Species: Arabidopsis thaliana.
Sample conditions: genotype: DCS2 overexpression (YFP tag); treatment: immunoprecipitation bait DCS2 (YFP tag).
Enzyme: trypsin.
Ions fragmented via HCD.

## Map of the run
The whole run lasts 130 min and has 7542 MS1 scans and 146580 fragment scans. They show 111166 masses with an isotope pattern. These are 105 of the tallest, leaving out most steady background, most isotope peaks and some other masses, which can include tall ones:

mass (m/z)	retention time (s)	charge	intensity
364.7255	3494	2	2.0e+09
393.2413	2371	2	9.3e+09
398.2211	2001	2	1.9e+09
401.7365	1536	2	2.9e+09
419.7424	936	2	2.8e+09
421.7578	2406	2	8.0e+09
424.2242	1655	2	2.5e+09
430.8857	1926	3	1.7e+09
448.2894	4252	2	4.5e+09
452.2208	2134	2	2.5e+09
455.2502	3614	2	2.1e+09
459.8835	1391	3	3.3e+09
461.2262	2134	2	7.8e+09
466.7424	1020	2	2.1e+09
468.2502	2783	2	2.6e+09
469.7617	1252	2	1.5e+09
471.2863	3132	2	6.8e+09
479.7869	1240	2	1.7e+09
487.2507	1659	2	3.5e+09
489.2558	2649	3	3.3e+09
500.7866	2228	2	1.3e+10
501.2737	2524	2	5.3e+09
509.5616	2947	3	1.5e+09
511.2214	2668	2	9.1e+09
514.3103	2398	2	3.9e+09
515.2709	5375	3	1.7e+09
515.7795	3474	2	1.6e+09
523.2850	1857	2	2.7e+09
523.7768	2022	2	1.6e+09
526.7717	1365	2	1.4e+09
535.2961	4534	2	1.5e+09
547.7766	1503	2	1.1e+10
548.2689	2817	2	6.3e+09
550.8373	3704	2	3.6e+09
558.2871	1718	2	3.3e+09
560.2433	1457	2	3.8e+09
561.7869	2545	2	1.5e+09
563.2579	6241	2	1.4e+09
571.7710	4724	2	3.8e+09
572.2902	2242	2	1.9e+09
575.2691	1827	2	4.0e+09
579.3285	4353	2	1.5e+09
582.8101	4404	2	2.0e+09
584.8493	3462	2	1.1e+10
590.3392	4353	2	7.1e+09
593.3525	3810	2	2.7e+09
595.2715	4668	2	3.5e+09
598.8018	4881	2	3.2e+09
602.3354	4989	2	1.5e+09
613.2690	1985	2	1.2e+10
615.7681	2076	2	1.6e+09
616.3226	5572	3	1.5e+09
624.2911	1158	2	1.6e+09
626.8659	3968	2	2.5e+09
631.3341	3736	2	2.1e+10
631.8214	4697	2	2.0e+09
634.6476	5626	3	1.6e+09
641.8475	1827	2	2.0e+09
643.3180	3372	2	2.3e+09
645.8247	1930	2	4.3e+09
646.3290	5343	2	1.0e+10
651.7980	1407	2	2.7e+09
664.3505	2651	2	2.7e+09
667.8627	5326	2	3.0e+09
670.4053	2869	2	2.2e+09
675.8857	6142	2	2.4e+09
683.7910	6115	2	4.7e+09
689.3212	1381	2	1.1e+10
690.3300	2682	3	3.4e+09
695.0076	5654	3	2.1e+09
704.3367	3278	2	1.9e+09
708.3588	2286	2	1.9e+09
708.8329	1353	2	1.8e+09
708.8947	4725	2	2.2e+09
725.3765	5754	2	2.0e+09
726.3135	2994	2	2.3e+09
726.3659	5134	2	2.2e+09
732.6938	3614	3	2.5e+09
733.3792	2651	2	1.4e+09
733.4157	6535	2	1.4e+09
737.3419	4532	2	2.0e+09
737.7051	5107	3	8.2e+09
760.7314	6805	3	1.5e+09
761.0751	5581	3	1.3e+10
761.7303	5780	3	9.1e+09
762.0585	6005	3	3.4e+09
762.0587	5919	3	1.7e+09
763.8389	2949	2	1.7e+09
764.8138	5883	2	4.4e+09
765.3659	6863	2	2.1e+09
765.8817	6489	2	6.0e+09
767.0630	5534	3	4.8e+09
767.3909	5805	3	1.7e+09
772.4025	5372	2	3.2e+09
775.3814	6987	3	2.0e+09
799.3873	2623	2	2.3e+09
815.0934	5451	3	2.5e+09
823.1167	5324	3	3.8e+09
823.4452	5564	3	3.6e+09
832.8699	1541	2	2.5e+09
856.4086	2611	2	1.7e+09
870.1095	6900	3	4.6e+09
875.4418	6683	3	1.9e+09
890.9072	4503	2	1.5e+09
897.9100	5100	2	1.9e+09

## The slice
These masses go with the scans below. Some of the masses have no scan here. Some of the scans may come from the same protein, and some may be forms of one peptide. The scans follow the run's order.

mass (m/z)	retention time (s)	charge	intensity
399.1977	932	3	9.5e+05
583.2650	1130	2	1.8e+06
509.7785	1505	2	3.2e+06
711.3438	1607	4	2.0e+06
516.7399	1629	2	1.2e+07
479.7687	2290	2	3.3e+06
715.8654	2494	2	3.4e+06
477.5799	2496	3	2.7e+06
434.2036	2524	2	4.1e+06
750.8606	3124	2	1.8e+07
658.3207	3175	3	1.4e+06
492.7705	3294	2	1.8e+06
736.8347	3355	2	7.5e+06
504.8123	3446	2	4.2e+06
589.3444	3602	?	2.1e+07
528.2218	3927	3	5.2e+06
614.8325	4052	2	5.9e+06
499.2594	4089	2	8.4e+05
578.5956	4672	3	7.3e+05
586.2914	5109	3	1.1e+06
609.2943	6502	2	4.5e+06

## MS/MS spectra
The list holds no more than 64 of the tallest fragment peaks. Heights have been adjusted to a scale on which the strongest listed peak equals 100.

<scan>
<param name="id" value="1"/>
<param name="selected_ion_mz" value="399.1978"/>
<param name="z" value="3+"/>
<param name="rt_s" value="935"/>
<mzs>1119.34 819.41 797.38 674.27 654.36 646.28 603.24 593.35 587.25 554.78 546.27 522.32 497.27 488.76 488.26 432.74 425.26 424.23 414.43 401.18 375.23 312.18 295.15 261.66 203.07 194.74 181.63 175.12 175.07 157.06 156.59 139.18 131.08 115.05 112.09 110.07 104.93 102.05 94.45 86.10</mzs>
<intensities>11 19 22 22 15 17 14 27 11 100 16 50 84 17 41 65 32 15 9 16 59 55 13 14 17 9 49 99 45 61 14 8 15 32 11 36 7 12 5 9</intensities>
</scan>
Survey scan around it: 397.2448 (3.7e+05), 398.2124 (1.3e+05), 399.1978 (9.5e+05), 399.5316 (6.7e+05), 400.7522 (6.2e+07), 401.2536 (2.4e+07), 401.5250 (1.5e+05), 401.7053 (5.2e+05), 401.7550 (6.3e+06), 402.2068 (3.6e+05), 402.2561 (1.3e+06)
Candidate: SDEDRAPIHR
Est. probability: 0.99
Protein: Importin beta-like SAD2 homolog (At3g59020, F4J738)
Assignments: 175.12 y1+ | 312.18 y2+ | 156.59 y2++ | 425.26 y3+ | 522.32 y4+ | 261.66 y4++ | 593.35 y5+ | 375.23 y6++ | 432.74 y7++ | 497.27 y8++ | 554.78 y9++ | 203.07 b2+ | 603.24 b5+ | 674.27 b6+ | 295.15 y2-NH3+ | 424.23 y7-NH3++ | 488.26 y8-H2O++ | 488.76 y8-NH3++ | 546.27 y9-NH3++ | 175.07 a2+ | 646.28 a6+ | 401.18 int. EDR | 86.10 imm. L/I | 102.05 imm. E | 110.07 imm. H | 112.09 imm. R-NH3

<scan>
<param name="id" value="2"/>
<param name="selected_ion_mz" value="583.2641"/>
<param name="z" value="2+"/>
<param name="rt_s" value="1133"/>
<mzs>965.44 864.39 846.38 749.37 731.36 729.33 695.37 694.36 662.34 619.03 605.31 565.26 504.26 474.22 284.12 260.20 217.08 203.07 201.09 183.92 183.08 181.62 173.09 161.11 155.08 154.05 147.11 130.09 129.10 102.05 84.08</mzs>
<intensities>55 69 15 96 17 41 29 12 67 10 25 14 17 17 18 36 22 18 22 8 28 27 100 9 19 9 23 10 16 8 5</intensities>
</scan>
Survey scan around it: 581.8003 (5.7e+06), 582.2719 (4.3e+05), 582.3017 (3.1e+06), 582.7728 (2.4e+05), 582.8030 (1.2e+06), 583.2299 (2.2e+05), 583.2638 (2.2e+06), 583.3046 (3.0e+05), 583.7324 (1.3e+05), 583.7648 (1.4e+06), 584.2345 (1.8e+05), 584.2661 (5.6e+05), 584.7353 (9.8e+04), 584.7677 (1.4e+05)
Candidate: EATDSGTEDLK
Est. probability: 0.99
Protein: Mitochondrial fission 1 protein A (FIS1A, Q9M1J1)
Assignments: 147.11 y1+ | 260.20 y2+ | 605.31 y5+ | 662.34 y6+ | 749.37 y7+ | 864.39 y8+ | 965.44 y9+ | 201.09 b2+ | 129.10 y1-H2O+ | 130.09 y1-NH3+ | 731.36 y7-H2O+ | 846.38 y8-H2O+ | 474.22 y9-H2O++ | 183.08 b2-H2O+ | 284.12 b3-H2O+ | 102.05 a1+ | 173.09 a2+ | 203.07 int. DS | 217.08 int. TD | 84.08 imm. K-NH3

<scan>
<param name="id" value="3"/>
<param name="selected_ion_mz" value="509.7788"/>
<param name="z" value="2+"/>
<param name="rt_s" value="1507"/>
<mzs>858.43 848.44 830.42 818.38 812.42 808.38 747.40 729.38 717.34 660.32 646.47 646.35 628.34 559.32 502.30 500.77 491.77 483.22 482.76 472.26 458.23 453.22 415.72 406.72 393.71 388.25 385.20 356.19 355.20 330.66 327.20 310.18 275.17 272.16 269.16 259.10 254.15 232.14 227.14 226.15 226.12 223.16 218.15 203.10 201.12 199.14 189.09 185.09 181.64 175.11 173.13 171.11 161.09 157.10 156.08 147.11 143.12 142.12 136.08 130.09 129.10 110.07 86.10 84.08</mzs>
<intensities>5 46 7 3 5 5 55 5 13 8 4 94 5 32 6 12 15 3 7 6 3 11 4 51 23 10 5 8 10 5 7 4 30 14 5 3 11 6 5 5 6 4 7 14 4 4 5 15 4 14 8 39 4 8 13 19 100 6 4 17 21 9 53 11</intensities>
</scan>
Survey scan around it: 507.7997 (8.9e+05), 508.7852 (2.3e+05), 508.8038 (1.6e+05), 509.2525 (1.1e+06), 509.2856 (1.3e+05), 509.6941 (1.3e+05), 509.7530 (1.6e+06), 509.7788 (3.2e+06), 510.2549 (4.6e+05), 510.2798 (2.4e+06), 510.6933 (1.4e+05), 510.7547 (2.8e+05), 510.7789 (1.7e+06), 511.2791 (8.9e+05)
Candidate: GLTTSGNIGAK
Est. probability: 0.99
Protein: AT5G66420 protein (At5g66420, Q9FJZ7)
Assignments: 147.11 y1+ | 218.15 y2+ | 275.17 y3+ | 388.25 y4+ | 502.30 y5+ | 559.32 y6+ | 646.35 y7+ | 747.40 y8+ | 848.44 y9+ | 171.11 b2+ | 272.16 b3+ | 129.10 y1-H2O+ | 130.09 y1-NH3+ | 201.12 y2-NH3+ | 628.34 y7-H2O+ | 729.38 y8-H2O+ | 415.72 y9-H2O++ | 472.26 y10-H2O++ | 254.15 b3-H2O+ | 355.20 b4-H2O+ | 143.12 a2+ | 500.77 precursor-H2O++ | 161.09 int. TS-CO | 175.11 int. TT-CO | 185.09 int. TT-H2O | 189.09 int. TS | 203.10 int. TT | 259.10 int. SGN | 356.19 int. NIGA | 84.08 imm. K-NH3 | 86.10 imm. L/I

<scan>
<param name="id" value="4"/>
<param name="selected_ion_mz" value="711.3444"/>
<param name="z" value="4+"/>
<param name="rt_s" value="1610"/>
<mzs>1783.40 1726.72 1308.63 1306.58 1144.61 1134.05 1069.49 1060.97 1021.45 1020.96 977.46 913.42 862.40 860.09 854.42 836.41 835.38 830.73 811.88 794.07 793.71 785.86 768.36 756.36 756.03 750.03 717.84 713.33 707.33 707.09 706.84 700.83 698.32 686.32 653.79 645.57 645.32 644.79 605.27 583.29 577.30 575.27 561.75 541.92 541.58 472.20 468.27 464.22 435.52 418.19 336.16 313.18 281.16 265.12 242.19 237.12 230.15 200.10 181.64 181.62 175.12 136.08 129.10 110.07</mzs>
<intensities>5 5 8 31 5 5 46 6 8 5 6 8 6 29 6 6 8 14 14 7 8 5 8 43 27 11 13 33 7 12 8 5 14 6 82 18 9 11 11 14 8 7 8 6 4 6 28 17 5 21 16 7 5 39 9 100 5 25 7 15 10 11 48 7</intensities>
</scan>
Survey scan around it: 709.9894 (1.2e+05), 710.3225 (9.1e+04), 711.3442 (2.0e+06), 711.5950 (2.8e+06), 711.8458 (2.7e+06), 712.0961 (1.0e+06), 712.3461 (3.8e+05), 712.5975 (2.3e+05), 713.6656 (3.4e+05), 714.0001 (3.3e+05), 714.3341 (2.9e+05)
Candidate: TYAQIKPSETTSTKPSTGEHDDGHVR
Est. probability: 0.99
Protein: AT5G66420 protein (At5g66420, Q9FJZ7)
Assignments: 175.12 y1+ | 468.27 y4+ | 583.29 y5+ | 698.32 y6+ | 835.38 y7+ | 418.19 y7++ | 1021.45 y9+ | 561.75 y10++ | 605.27 y11++ | 1306.58 y12+ | 653.79 y12++ | 717.84 y13++ | 768.36 y14++ | 811.88 y15++ | 541.58 y15+++ | 862.40 y16++ | 575.27 y16+++ | 977.46 y18++ | 1020.96 y19++ | 1069.49 y20++ | 713.33 y20+++ | 756.03 y21+++ | 793.71 y22+++ | 836.41 y23+++ | 860.09 y24+++ | 265.12 b2+ | 336.16 b3+ | 464.22 b4+ | 577.30 b5+ | 644.79 y12-H2O++ | 1060.97 y20-NH3++ | 645.32 b12-H2O++ | 237.12 a2+ | 706.84 precursor-H2O++++ | 707.09 precursor-NH3++++ | 200.10 int. AQ | 230.15 int. TK | 242.19 int. IK | 313.18 int. AQI | 110.07 imm. H | 136.08 imm. Y | 756.36 y21+++ iso1

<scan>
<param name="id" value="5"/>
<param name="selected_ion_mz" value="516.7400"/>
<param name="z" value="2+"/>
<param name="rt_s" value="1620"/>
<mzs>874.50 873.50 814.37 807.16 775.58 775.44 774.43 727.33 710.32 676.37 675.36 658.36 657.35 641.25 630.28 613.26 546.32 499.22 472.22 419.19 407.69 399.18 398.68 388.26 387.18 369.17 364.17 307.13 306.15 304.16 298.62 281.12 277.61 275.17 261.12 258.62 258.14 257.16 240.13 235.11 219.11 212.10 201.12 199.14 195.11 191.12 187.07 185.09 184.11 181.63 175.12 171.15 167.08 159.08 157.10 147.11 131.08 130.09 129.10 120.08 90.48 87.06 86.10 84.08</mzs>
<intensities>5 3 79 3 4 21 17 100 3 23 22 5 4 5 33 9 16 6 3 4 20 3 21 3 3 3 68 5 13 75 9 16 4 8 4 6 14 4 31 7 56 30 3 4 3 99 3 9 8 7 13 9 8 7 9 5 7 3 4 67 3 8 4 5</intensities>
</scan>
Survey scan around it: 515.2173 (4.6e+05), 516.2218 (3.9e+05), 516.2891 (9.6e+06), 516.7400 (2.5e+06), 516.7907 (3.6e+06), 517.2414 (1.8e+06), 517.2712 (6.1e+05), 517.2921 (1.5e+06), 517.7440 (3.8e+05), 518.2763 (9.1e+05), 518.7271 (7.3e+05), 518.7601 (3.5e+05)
Candidate: AFSPNPDER
Est. probability: 0.99
Protein: Importin beta-like SAD2 homolog (At3g59020, F4J738)
Assignments: 175.12 y1+ | 304.16 y2+ | 419.19 y3+ | 258.62 y4++ | 630.28 y5+ | 727.33 y6+ | 364.17 y6++ | 814.37 y7+ | 407.69 y7++ | 219.11 b2+ | 306.15 b3+ | 499.22 y4-NH3+ | 613.26 y5-NH3+ | 307.13 y5-NH3++ | 398.68 y7-H2O++ | 399.18 y7-NH3++ | 472.22 y8-H2O++ | 191.12 a2+ | 157.10 int. SP-CO | 167.08 int. SP-H2O | 184.11 int. PN-CO | 185.09 int. SP | 212.10 int. PN | 235.11 int. FS | 87.06 imm. N | 120.08 imm. F

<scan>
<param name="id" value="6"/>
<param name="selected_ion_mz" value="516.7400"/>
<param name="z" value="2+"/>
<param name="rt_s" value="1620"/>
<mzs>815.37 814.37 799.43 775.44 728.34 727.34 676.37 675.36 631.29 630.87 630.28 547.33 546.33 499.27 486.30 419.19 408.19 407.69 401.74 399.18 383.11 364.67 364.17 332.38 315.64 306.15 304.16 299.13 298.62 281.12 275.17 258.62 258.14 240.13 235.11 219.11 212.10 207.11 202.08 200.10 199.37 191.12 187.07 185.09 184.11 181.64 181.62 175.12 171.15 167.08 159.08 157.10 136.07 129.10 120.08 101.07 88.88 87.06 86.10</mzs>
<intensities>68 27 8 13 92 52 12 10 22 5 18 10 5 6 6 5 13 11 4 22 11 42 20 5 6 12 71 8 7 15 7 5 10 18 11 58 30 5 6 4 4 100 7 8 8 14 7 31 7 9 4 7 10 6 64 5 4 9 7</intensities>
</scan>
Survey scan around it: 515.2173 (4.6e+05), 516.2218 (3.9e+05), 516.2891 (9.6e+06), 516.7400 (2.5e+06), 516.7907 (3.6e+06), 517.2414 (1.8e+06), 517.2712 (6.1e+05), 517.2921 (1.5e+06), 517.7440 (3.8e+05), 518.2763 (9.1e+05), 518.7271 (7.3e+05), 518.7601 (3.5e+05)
Same precursor as scan 5 and at about the same time. Recurring here: that scan's y2+, y3+, y4++, y5+, y6+, y6++, y7+ and y7++.
Candidate: AFSPNPDER
Est. probability: 0.99
Protein: Importin beta-like SAD2 homolog (At3g59020, F4J738)
Assignments: 175.12 y1+ | 304.16 y2+ | 419.19 y3+ | 258.62 y4++ | 630.28 y5+ | 315.64 y5++ | 727.34 y6+ | 364.17 y6++ | 814.37 y7+ | 407.69 y7++ | 219.11 b2+ | 306.15 b3+ | 191.12 a2+ | 157.10 int. SP-CO | 167.08 int. SP-H2O | 184.11 int. PN-CO | 185.09 int. SP | 207.11 int. FS-CO | 212.10 int. PN | 235.11 int. FS | 87.06 imm. N | 120.08 imm. F

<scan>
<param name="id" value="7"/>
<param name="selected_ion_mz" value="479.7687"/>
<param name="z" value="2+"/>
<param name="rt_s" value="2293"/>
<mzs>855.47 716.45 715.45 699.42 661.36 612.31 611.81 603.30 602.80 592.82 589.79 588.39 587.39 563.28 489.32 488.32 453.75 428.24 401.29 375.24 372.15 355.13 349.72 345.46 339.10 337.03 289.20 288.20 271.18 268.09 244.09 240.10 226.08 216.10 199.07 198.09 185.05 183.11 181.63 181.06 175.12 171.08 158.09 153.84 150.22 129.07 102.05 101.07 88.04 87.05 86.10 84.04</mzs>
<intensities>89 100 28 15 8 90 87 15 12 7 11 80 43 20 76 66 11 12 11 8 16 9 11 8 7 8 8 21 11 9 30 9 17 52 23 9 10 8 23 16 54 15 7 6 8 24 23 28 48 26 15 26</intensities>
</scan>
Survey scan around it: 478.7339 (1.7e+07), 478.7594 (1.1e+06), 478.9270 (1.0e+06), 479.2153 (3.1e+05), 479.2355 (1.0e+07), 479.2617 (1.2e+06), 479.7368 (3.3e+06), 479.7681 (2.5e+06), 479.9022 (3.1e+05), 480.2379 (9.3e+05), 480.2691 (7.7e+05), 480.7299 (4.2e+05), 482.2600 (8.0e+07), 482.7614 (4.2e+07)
Candidate: NEQVSLIR
Est. probability: 0.99
Protein: AT5G66420 protein (At5g66420, Q9FJZ7)
Assignments: 175.12 y1+ | 288.20 y2+ | 401.29 y3+ | 488.32 y4+ | 587.39 y5+ | 715.45 y6+ | 244.09 b2+ | 372.15 b3+ | 158.09 y1-NH3+ | 271.18 y2-NH3+ | 226.08 b2-H2O+ | 355.13 b3-NH3+ | 87.05 a1+ | 216.10 a2+ | 84.04 imm. E-H2O | 86.10 imm. L/I | 101.07 imm. Q | 102.05 imm. E

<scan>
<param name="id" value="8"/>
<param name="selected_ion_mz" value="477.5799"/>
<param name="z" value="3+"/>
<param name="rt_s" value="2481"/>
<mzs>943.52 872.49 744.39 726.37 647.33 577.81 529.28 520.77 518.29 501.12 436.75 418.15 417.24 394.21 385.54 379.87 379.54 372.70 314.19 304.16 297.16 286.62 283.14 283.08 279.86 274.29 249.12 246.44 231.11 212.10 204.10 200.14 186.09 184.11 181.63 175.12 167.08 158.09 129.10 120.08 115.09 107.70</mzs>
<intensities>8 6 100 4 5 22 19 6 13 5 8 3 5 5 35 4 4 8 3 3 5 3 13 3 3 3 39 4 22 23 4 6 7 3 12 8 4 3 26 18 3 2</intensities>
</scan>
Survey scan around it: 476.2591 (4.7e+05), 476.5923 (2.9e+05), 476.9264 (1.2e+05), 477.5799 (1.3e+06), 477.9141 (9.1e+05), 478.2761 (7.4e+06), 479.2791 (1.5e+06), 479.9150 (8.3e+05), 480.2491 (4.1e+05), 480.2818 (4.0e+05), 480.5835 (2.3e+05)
Candidate: EFPNAKPETLER
Est. probability: 0.99
Protein: AT5G66420 protein (At5g66420, Q9FJZ7)
Assignments: 175.12 y1+ | 304.16 y2+ | 417.24 y3+ | 518.29 y4+ | 647.33 y5+ | 744.39 y6+ | 372.70 y6++ | 872.49 y7+ | 436.75 y7++ | 943.52 y8+ | 529.28 y9++ | 577.81 y10++ | 385.54 y10+++ | 158.09 y1-NH3+ | 726.37 y6-H2O+ | 520.77 y9-NH3++ | 249.12 a2+ | 184.11 int. PN-CO | 200.14 int. AK | 212.10 int. PN | 283.14 int. PNA | 120.08 imm. F

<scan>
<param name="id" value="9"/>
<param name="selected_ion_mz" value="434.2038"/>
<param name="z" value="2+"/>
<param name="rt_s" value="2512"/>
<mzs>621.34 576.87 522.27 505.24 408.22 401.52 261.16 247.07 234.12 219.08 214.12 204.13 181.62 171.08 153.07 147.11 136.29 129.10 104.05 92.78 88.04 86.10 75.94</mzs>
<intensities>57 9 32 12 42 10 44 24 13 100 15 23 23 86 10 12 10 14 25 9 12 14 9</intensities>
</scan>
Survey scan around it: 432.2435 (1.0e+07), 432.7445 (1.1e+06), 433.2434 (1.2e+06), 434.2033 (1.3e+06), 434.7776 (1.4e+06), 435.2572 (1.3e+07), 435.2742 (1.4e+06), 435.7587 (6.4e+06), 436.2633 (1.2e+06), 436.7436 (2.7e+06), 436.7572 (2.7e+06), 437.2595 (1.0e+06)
Candidate: DMVNFGGK
Est. probability: 0.99
Protein: AT5G66420 protein (At5g66420, Q9FJZ7)
Assignments: 147.11 y1+ | 204.13 y2+ | 261.16 y3+ | 408.22 y4+ | 522.27 y5+ | 621.34 y6+ | 247.07 b2+ | 129.10 y1-H2O+ | 505.24 y5-NH3+ | 88.04 a1+ | 219.08 a2+ | 214.12 int. VN | 104.05 imm. M

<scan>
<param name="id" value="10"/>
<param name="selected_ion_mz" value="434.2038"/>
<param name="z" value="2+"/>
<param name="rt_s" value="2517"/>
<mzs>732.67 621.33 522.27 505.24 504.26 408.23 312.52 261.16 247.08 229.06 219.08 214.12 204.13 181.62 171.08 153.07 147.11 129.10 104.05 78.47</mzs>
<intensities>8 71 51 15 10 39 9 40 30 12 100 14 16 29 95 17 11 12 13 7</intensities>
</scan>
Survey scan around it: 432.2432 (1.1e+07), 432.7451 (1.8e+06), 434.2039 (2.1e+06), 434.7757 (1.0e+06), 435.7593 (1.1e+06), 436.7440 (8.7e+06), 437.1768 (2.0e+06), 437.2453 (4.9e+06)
The same precursor as scan 9 and at about the same time. The peaks in common include scan 9's b2+, y1+, y2+, y3+, y4+, y5+ and y6+.
Candidate: DMVNFGGK
Est. probability: 0.99
Protein: AT5G66420 protein (At5g66420, Q9FJZ7)
Assignments: 147.11 y1+ | 204.13 y2+ | 261.16 y3+ | 408.23 y4+ | 522.27 y5+ | 621.33 y6+ | 247.08 b2+ | 129.10 y1-H2O+ | 505.24 y5-NH3+ | 229.06 b2-H2O+ | 219.08 a2+ | 214.12 int. VN | 104.05 imm. M

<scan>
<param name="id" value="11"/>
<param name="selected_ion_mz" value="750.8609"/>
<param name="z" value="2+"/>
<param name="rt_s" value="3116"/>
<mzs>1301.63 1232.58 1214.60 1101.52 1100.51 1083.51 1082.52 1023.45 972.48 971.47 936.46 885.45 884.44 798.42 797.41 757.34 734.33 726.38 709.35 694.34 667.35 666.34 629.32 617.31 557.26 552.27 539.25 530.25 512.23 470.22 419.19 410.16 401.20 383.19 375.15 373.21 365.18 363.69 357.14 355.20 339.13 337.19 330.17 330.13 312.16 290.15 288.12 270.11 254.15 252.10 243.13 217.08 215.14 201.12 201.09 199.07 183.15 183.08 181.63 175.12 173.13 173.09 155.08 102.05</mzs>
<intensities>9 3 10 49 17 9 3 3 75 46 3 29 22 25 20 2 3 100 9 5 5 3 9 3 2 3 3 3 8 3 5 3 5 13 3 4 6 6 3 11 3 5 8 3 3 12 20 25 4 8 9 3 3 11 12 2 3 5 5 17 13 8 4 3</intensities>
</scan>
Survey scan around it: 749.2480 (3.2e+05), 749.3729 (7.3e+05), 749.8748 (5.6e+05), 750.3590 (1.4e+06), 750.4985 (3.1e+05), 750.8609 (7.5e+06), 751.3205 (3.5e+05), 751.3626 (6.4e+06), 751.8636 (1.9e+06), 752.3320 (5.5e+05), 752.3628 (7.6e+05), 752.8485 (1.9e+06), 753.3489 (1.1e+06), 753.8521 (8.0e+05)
Candidate: EASLESSAPPLEDR
Est. probability: 0.99
Protein: Mitochondrial fission 1 protein A (FIS1A, Q9M1J1)
Assignments: 175.12 y1+ | 290.15 y2+ | 419.19 y3+ | 629.32 y5+ | 726.38 y6+ | 797.41 y7+ | 884.44 y8+ | 971.47 y9+ | 1100.51 y10+ | 201.09 b2+ | 288.12 b3+ | 401.20 b4+ | 530.25 b5+ | 709.35 y6-NH3+ | 183.08 b2-H2O+ | 270.11 b3-H2O+ | 383.19 b4-H2O+ | 512.23 b5-H2O+ | 102.05 a1+ | 173.09 a2+ | 173.13 int. SL-CO | 199.07 int. ES-H2O | 201.12 int. SL | 215.14 int. LE-CO | 217.08 int. ES | 243.13 int. LE | 312.16 int. SLE-H2O | 330.17 int. SLE | 375.15 int. ESSA | 552.27 int. PPLED

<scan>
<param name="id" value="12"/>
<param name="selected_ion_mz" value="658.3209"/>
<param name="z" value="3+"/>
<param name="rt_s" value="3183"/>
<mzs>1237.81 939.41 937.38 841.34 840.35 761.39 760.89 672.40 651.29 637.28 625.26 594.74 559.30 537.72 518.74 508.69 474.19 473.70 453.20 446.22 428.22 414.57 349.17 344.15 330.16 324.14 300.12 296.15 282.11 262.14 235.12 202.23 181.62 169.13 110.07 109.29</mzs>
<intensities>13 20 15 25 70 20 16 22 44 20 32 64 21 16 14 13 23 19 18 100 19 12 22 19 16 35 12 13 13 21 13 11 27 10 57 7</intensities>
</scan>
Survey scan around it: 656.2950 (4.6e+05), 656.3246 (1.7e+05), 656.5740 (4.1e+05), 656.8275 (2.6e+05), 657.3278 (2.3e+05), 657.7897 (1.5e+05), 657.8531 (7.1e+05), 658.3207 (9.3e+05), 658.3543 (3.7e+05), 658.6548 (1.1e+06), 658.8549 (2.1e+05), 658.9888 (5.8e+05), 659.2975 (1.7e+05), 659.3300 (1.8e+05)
Candidate: HWEPHSGDQNIILPSDK
Est. probability: 0.99
Protein: Importin beta-like SAD2 homolog (At3g59020, F4J738)
Assignments: 262.14 y2+ | 349.17 y3+ | 446.22 y4+ | 559.30 y5+ | 672.40 y6+ | 760.89 y14++ | 324.14 b2+ | 453.20 b3+ | 344.15 b5++ | 473.70 b8++ | 537.72 b9++ | 594.74 b10++ | 651.29 b11++ | 428.22 y4-H2O+ | 296.15 a2+ | 282.11 int. PSD-H2O | 300.12 int. PSD | 110.07 imm. H | 761.39 y14++ iso1

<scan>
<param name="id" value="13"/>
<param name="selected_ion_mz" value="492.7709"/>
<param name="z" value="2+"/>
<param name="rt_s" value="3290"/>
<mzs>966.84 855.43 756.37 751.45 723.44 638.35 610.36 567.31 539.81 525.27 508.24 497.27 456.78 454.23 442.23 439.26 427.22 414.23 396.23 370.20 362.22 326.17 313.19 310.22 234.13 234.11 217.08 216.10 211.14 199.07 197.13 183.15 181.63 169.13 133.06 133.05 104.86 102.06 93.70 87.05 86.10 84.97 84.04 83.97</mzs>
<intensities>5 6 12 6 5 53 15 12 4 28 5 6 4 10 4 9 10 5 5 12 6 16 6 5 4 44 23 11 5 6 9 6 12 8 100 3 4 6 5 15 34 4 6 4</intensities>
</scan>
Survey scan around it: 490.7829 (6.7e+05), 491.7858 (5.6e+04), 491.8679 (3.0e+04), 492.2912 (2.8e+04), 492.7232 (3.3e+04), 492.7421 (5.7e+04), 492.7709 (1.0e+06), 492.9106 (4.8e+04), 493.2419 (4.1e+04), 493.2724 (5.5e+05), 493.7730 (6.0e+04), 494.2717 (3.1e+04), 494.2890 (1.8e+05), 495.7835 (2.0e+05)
Candidate: LPVEQAITN
Est. probability: 0.99
Protein: AT5G66420 protein (At5g66420, Q9FJZ7)
Assignments: 133.06 y1+ | 234.11 y2+ | 211.14 b2+ | 310.22 b3+ | 439.26 b4+ | 567.31 b5+ | 638.35 b6+ | 751.45 b7+ | 216.10 y2-H2O+ | 217.08 y2-NH3+ | 183.15 a2+ | 610.36 a6+ | 723.44 a7+ | 169.13 int. PV-CO | 197.13 int. PV | 313.19 int. QAI | 326.17 int. PVE | 414.23 int. QAIT | 454.23 int. PVEQ | 525.27 int. PVEQA | 84.04 imm. E-H2O | 86.10 imm. L/I | 87.05 imm. N | 102.06 imm. E

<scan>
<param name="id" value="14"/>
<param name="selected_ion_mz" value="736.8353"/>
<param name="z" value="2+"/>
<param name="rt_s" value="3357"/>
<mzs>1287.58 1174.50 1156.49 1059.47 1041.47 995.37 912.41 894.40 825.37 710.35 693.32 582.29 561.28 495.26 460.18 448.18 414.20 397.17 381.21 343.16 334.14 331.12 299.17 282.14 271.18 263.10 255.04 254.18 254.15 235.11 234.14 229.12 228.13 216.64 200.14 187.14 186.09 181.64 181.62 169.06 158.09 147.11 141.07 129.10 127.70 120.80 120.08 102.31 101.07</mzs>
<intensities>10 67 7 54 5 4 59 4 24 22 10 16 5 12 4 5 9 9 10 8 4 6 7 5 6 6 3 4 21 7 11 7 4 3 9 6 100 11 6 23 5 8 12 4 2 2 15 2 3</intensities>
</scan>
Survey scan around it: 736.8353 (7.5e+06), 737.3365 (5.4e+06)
Candidate: ANIDFSDQSNFSK
Est. probability: 0.99
Protein: Importin beta-like SAD2 homolog (At3g59020, F4J738)
Assignments: 147.11 y1+ | 234.14 y2+ | 381.21 y3+ | 495.26 y4+ | 582.29 y5+ | 710.35 y6+ | 825.37 y7+ | 912.41 y8+ | 1059.47 y9+ | 1174.50 y10+ | 1287.58 y11+ | 186.09 b2+ | 299.17 b3+ | 414.20 b4+ | 129.10 y1-H2O+ | 693.32 y6-NH3+ | 894.40 y8-H2O+ | 1041.47 y9-H2O+ | 1156.49 y10-H2O+ | 169.06 b2-NH3+ | 282.14 b3-NH3+ | 397.17 b4-NH3+ | 158.09 a2+ | 271.18 a3+ | 200.14 int. NI-CO | 228.13 int. NI | 229.12 int. ID | 235.11 int. FS | 263.10 int. DF | 331.12 int. SDQ | 343.16 int. NID | 101.07 imm. Q | 120.08 imm. F

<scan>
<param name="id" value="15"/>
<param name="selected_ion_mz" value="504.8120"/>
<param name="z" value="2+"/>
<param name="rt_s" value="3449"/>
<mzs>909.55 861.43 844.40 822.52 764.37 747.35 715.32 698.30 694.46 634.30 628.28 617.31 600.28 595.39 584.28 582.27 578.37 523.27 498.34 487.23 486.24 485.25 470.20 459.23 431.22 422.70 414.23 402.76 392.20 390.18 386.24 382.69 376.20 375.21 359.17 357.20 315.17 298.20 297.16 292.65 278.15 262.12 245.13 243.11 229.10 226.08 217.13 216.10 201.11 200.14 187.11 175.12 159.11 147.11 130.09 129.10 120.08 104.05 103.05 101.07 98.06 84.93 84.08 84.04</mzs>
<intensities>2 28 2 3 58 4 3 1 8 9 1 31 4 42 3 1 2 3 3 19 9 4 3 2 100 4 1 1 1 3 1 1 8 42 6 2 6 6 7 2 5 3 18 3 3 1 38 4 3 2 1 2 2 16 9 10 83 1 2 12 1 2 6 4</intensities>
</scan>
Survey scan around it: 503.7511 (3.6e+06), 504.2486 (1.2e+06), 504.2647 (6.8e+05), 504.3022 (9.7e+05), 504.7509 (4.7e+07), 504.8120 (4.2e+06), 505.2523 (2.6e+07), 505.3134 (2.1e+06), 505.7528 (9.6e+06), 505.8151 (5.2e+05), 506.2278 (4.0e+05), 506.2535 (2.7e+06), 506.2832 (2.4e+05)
Candidate: VSQVPPILR
Est. probability: 0.90
Protein: Importin beta-like SAD2 homolog (At3g59020, F4J738)
Assignments: 175.12 y1+ | 498.34 y4+ | 595.39 y5+ | 298.20 y5++ | 694.46 y6+ | 822.52 y7+ | 909.55 y8+ | 187.11 b2+ | 315.17 b3+ | 414.23 b4+ | 578.37 y5-NH3+ | 297.16 b3-H2O+ | 159.11 a2+ | 386.24 a4+ | 84.04 imm. Q-NH3 | 101.07 imm. Q

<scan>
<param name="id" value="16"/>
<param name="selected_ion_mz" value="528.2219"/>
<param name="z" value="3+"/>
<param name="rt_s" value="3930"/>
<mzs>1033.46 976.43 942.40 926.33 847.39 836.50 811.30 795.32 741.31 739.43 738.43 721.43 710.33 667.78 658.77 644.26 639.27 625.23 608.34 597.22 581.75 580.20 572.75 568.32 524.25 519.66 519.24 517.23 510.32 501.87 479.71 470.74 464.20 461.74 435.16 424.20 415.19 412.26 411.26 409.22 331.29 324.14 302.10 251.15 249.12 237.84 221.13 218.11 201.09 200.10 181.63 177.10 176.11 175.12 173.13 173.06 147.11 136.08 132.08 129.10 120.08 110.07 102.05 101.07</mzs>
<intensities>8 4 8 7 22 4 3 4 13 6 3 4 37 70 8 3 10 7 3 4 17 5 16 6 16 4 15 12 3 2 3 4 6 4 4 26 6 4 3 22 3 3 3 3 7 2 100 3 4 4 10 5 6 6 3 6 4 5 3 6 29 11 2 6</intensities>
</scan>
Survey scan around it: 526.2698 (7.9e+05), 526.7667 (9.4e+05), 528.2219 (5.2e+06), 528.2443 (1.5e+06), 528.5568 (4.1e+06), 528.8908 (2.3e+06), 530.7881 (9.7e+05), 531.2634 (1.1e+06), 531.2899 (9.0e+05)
Candidate: TFGDEGEHWDSFR
Est. probability: 0.99
Protein: Gamma-glutamyl peptidase 1 (GGP1, Q9M0A7)
Assignments: 175.12 y1+ | 409.22 y3+ | 524.25 y4+ | 710.33 y5+ | 847.39 y6+ | 424.20 y6++ | 976.43 y7+ | 1033.46 y8+ | 517.23 y8++ | 581.75 y9++ | 639.27 y10++ | 667.78 y11++ | 741.31 y12++ | 249.12 b2+ | 415.19 y6-H2O++ | 479.71 y7-H2O++ | 572.75 y9-H2O++ | 658.77 y11-H2O++ | 221.13 a2+ | 173.06 int. GD | 302.10 int. GDE | 102.05 imm. E | 110.07 imm. H | 120.08 imm. F

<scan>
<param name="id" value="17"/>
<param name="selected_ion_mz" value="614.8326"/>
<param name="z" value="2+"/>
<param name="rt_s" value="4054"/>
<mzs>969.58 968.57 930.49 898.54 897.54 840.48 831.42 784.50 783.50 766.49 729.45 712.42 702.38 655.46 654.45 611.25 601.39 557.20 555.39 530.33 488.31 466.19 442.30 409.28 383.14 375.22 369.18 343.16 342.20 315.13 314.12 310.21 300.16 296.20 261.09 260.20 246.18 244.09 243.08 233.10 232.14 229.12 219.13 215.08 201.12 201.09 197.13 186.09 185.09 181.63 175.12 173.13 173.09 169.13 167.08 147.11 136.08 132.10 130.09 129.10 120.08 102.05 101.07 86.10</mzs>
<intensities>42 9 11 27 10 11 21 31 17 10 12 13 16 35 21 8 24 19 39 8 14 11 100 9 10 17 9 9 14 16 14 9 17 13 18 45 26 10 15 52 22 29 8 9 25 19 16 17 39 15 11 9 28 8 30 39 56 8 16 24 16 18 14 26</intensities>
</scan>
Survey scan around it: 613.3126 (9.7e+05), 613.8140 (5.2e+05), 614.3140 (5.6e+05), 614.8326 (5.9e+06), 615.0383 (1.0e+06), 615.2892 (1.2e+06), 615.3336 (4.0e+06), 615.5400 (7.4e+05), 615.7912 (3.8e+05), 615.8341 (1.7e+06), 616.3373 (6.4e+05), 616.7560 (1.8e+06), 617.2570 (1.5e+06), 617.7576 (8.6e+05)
Candidate: EMANEVLPVVK
Est. probability: 0.99
Protein: AT5G66420 protein (At5g66420, Q9FJZ7)
Assignments: 147.11 y1+ | 246.18 y2+ | 442.30 y4+ | 555.39 y5+ | 654.45 y6+ | 783.50 y7+ | 897.54 y8+ | 261.09 b2+ | 129.10 y1-H2O+ | 130.09 y1-NH3+ | 243.08 b2-H2O+ | 314.12 b3-H2O+ | 557.20 b5-H2O+ | 102.05 a1+ | 233.10 a2+ | 296.20 int. PVV | 310.21 int. VLP | 315.13 int. ANE | 342.20 int. EVL | 343.16 int. NEV | 409.28 int. VLPV | 86.10 imm. L/I

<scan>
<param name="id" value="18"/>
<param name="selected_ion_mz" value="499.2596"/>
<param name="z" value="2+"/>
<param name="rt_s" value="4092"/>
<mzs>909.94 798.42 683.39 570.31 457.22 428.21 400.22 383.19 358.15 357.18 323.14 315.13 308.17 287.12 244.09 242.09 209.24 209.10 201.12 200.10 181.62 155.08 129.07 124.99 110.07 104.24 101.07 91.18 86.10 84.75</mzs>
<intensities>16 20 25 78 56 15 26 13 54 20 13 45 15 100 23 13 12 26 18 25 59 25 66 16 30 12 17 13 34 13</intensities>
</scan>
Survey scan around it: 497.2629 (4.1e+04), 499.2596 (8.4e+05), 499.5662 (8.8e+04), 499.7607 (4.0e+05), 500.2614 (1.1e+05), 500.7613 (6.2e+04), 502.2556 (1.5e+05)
Candidate: AGADIIVAHM
Est. probability: 0.99
Protein: AT5G66420 protein (At5g66420, Q9FJZ7)
Assignments: 287.12 y2+ | 358.15 y3+ | 457.22 y4+ | 570.31 y5+ | 683.39 y6+ | 798.42 y7+ | 129.07 b2+ | 200.10 b3+ | 315.13 b4+ | 428.21 b5+ | 101.07 a2+ | 400.22 a5+ | 209.10 int. AH | 244.09 int. GAD | 308.17 int. VAH | 357.18 int. GADI | 86.10 imm. L/I | 110.07 imm. H

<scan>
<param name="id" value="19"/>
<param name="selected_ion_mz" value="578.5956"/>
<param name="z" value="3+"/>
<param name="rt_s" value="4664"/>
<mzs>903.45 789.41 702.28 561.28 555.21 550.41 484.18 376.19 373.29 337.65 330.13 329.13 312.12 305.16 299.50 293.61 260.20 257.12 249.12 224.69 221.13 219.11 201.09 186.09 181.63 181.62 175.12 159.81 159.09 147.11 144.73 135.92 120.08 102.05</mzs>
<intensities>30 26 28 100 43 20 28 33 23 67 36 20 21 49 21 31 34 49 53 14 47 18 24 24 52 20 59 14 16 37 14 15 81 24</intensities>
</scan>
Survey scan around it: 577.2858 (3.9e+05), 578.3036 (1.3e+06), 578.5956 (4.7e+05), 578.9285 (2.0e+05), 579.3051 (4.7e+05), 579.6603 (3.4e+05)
Candidate: GSSHDAFENDDWILK
Est. probability: 0.99
Protein: Gamma-glutamyl peptidase 1 (GGP1, Q9M0A7)
Assignments: 147.11 y1+ | 260.20 y2+ | 373.29 y3+ | 789.41 y6+ | 903.45 y7+ | 484.18 b5+ | 555.21 b6+ | 702.28 b7+ | 102.05 imm. E | 120.08 imm. F | 159.09 imm. W

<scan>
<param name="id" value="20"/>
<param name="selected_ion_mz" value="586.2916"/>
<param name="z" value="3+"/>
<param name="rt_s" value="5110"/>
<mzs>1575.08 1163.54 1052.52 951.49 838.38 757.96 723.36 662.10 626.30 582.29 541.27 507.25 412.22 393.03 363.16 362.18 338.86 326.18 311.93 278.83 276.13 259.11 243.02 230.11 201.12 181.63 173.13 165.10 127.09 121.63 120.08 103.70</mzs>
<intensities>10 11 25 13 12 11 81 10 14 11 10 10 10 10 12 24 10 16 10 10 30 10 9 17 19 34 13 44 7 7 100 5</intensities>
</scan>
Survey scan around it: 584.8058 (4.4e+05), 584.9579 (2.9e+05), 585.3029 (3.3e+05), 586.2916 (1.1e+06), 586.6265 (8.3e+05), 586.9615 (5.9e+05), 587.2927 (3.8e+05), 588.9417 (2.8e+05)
Candidate: FQSLTQTLDPHYHGL
Est. probability: 0.99
Protein: Importin beta-like SAD2 homolog (At3g59020, F4J738)
Assignments: 326.18 y3+ | 626.30 y5+ | 723.36 y6+ | 362.18 y6++ | 838.38 y7+ | 951.49 y8+ | 1052.52 y9+ | 276.13 b2+ | 363.16 b3+ | 1163.54 y10-NH3+ | 259.11 b2-NH3+ | 173.13 int. SL-CO | 201.12 int. SL | 230.11 int. TQ | 120.08 imm. F

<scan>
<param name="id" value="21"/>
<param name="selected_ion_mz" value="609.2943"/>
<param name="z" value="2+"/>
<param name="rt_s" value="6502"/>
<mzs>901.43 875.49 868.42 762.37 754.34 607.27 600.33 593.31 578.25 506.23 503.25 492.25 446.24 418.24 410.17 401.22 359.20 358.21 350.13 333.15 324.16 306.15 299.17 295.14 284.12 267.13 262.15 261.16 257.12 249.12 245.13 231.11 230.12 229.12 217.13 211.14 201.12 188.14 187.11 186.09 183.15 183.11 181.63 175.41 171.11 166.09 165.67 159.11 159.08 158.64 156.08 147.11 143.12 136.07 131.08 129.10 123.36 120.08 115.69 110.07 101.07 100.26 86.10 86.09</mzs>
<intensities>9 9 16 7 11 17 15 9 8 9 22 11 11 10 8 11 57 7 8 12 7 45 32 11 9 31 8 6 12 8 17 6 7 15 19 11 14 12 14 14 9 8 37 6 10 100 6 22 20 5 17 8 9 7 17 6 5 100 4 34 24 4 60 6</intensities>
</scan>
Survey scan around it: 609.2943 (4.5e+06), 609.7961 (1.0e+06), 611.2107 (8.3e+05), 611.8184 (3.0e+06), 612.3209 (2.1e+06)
Candidate: IGQFFDSVGTF
Est. probability: 0.99
Protein: Mitochondrial fission 1 protein A (FIS1A, Q9M1J1)
Assignments: 166.09 y1+ | 267.13 y2+ | 324.16 y3+ | 171.11 b2+ | 299.17 b3+ | 446.24 b4+ | 593.31 b5+ | 249.12 y2-H2O+ | 306.15 y3-H2O+ | 492.25 y5-H2O+ | 607.27 y6-H2O+ | 754.34 y7-H2O+ | 901.43 y8-H2O+ | 143.12 a2+ | 418.24 a4+ | 131.08 int. GT-CO | 159.08 int. GT | 159.11 int. SV-CO | 186.09 int. GQ | 187.11 int. SV | 295.14 int. FF | 350.13 int. FDS | 410.17 int. FFD | 86.10 imm. L/I | 101.07 imm. Q | 120.08 imm. F

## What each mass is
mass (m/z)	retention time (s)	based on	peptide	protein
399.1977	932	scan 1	SDEDRAPIHR	At3g59020
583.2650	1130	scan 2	EATDSGTEDLK	FIS1A
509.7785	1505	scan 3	GLTTSGNIGAK	AT5G66420 protein (Q9FJZ7)
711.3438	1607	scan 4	TYAQIKPSETTSTKPSTGEHDDGHVR	AT5G66420 protein (Q9FJZ7)
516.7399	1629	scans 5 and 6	AFSPNPDER	At3g59020
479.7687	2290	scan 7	NEQVSLIR	AT5G66420 protein (Q9FJZ7)
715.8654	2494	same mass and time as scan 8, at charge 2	EFPNAKPETLER	AT5G66420 protein (Q9FJZ7)
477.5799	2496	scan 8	EFPNAKPETLER	AT5G66420 protein (Q9FJZ7)
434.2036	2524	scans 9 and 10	DMVNFGGK	AT5G66420 protein (Q9FJZ7)
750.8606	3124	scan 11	EASLESSAPPLEDR	FIS1A
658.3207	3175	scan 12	HWEPHSGDQNIILPSDK	At3g59020
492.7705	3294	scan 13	LPVEQAITN	AT5G66420 protein (Q9FJZ7)
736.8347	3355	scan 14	ANIDFSDQSNFSK	At3g59020
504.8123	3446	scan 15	VSQVPPILR	At3g59020
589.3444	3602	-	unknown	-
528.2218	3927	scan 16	TFGDEGEHWDSFR	GGP1
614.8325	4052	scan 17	EMANEVLPVVK	AT5G66420 protein (Q9FJZ7)
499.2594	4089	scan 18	AGADIIVAHM	AT5G66420 protein (Q9FJZ7)
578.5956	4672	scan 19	GSSHDAFENDDWILK	GGP1
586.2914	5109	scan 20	FQSLTQTLDPHYHGL	At3g59020
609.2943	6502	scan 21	IGQFFDSVGTF	FIS1A

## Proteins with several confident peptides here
- Scans 1, 5, 6, 12, 14, 15 and 20: 6 peptides of Importin beta-like SAD2 homolog (At3g59020, F4J738). These scans cover residues 14-22, 70-86, 97-105, 158-167, 488-500 and 986-1000 of its 1030 residues.
- Scans 2, 11 and 21: 3 peptides of Mitochondrial fission 1 protein A (FIS1A, Q9M1J1). These scans cover residues 5-15, 39-49 and 77-90 of its 170 residues.
- Scans 3, 4, 7, 8, 9, 10, 13, 17 and 18: 8 peptides of AT5G66420 protein (At5g66420, Q9FJZ7). These scans cover residues 308-315, 331-338, 433-458, 470-481, 552-562, 651-671 and 735-743 of its 754 residues.
- Scans 16 and 19: 2 peptides of Gamma-glutamyl peptidase 1 (GGP1, Q9M0A7). These scans cover residues 33-45 and 67-81 of its 250 residues.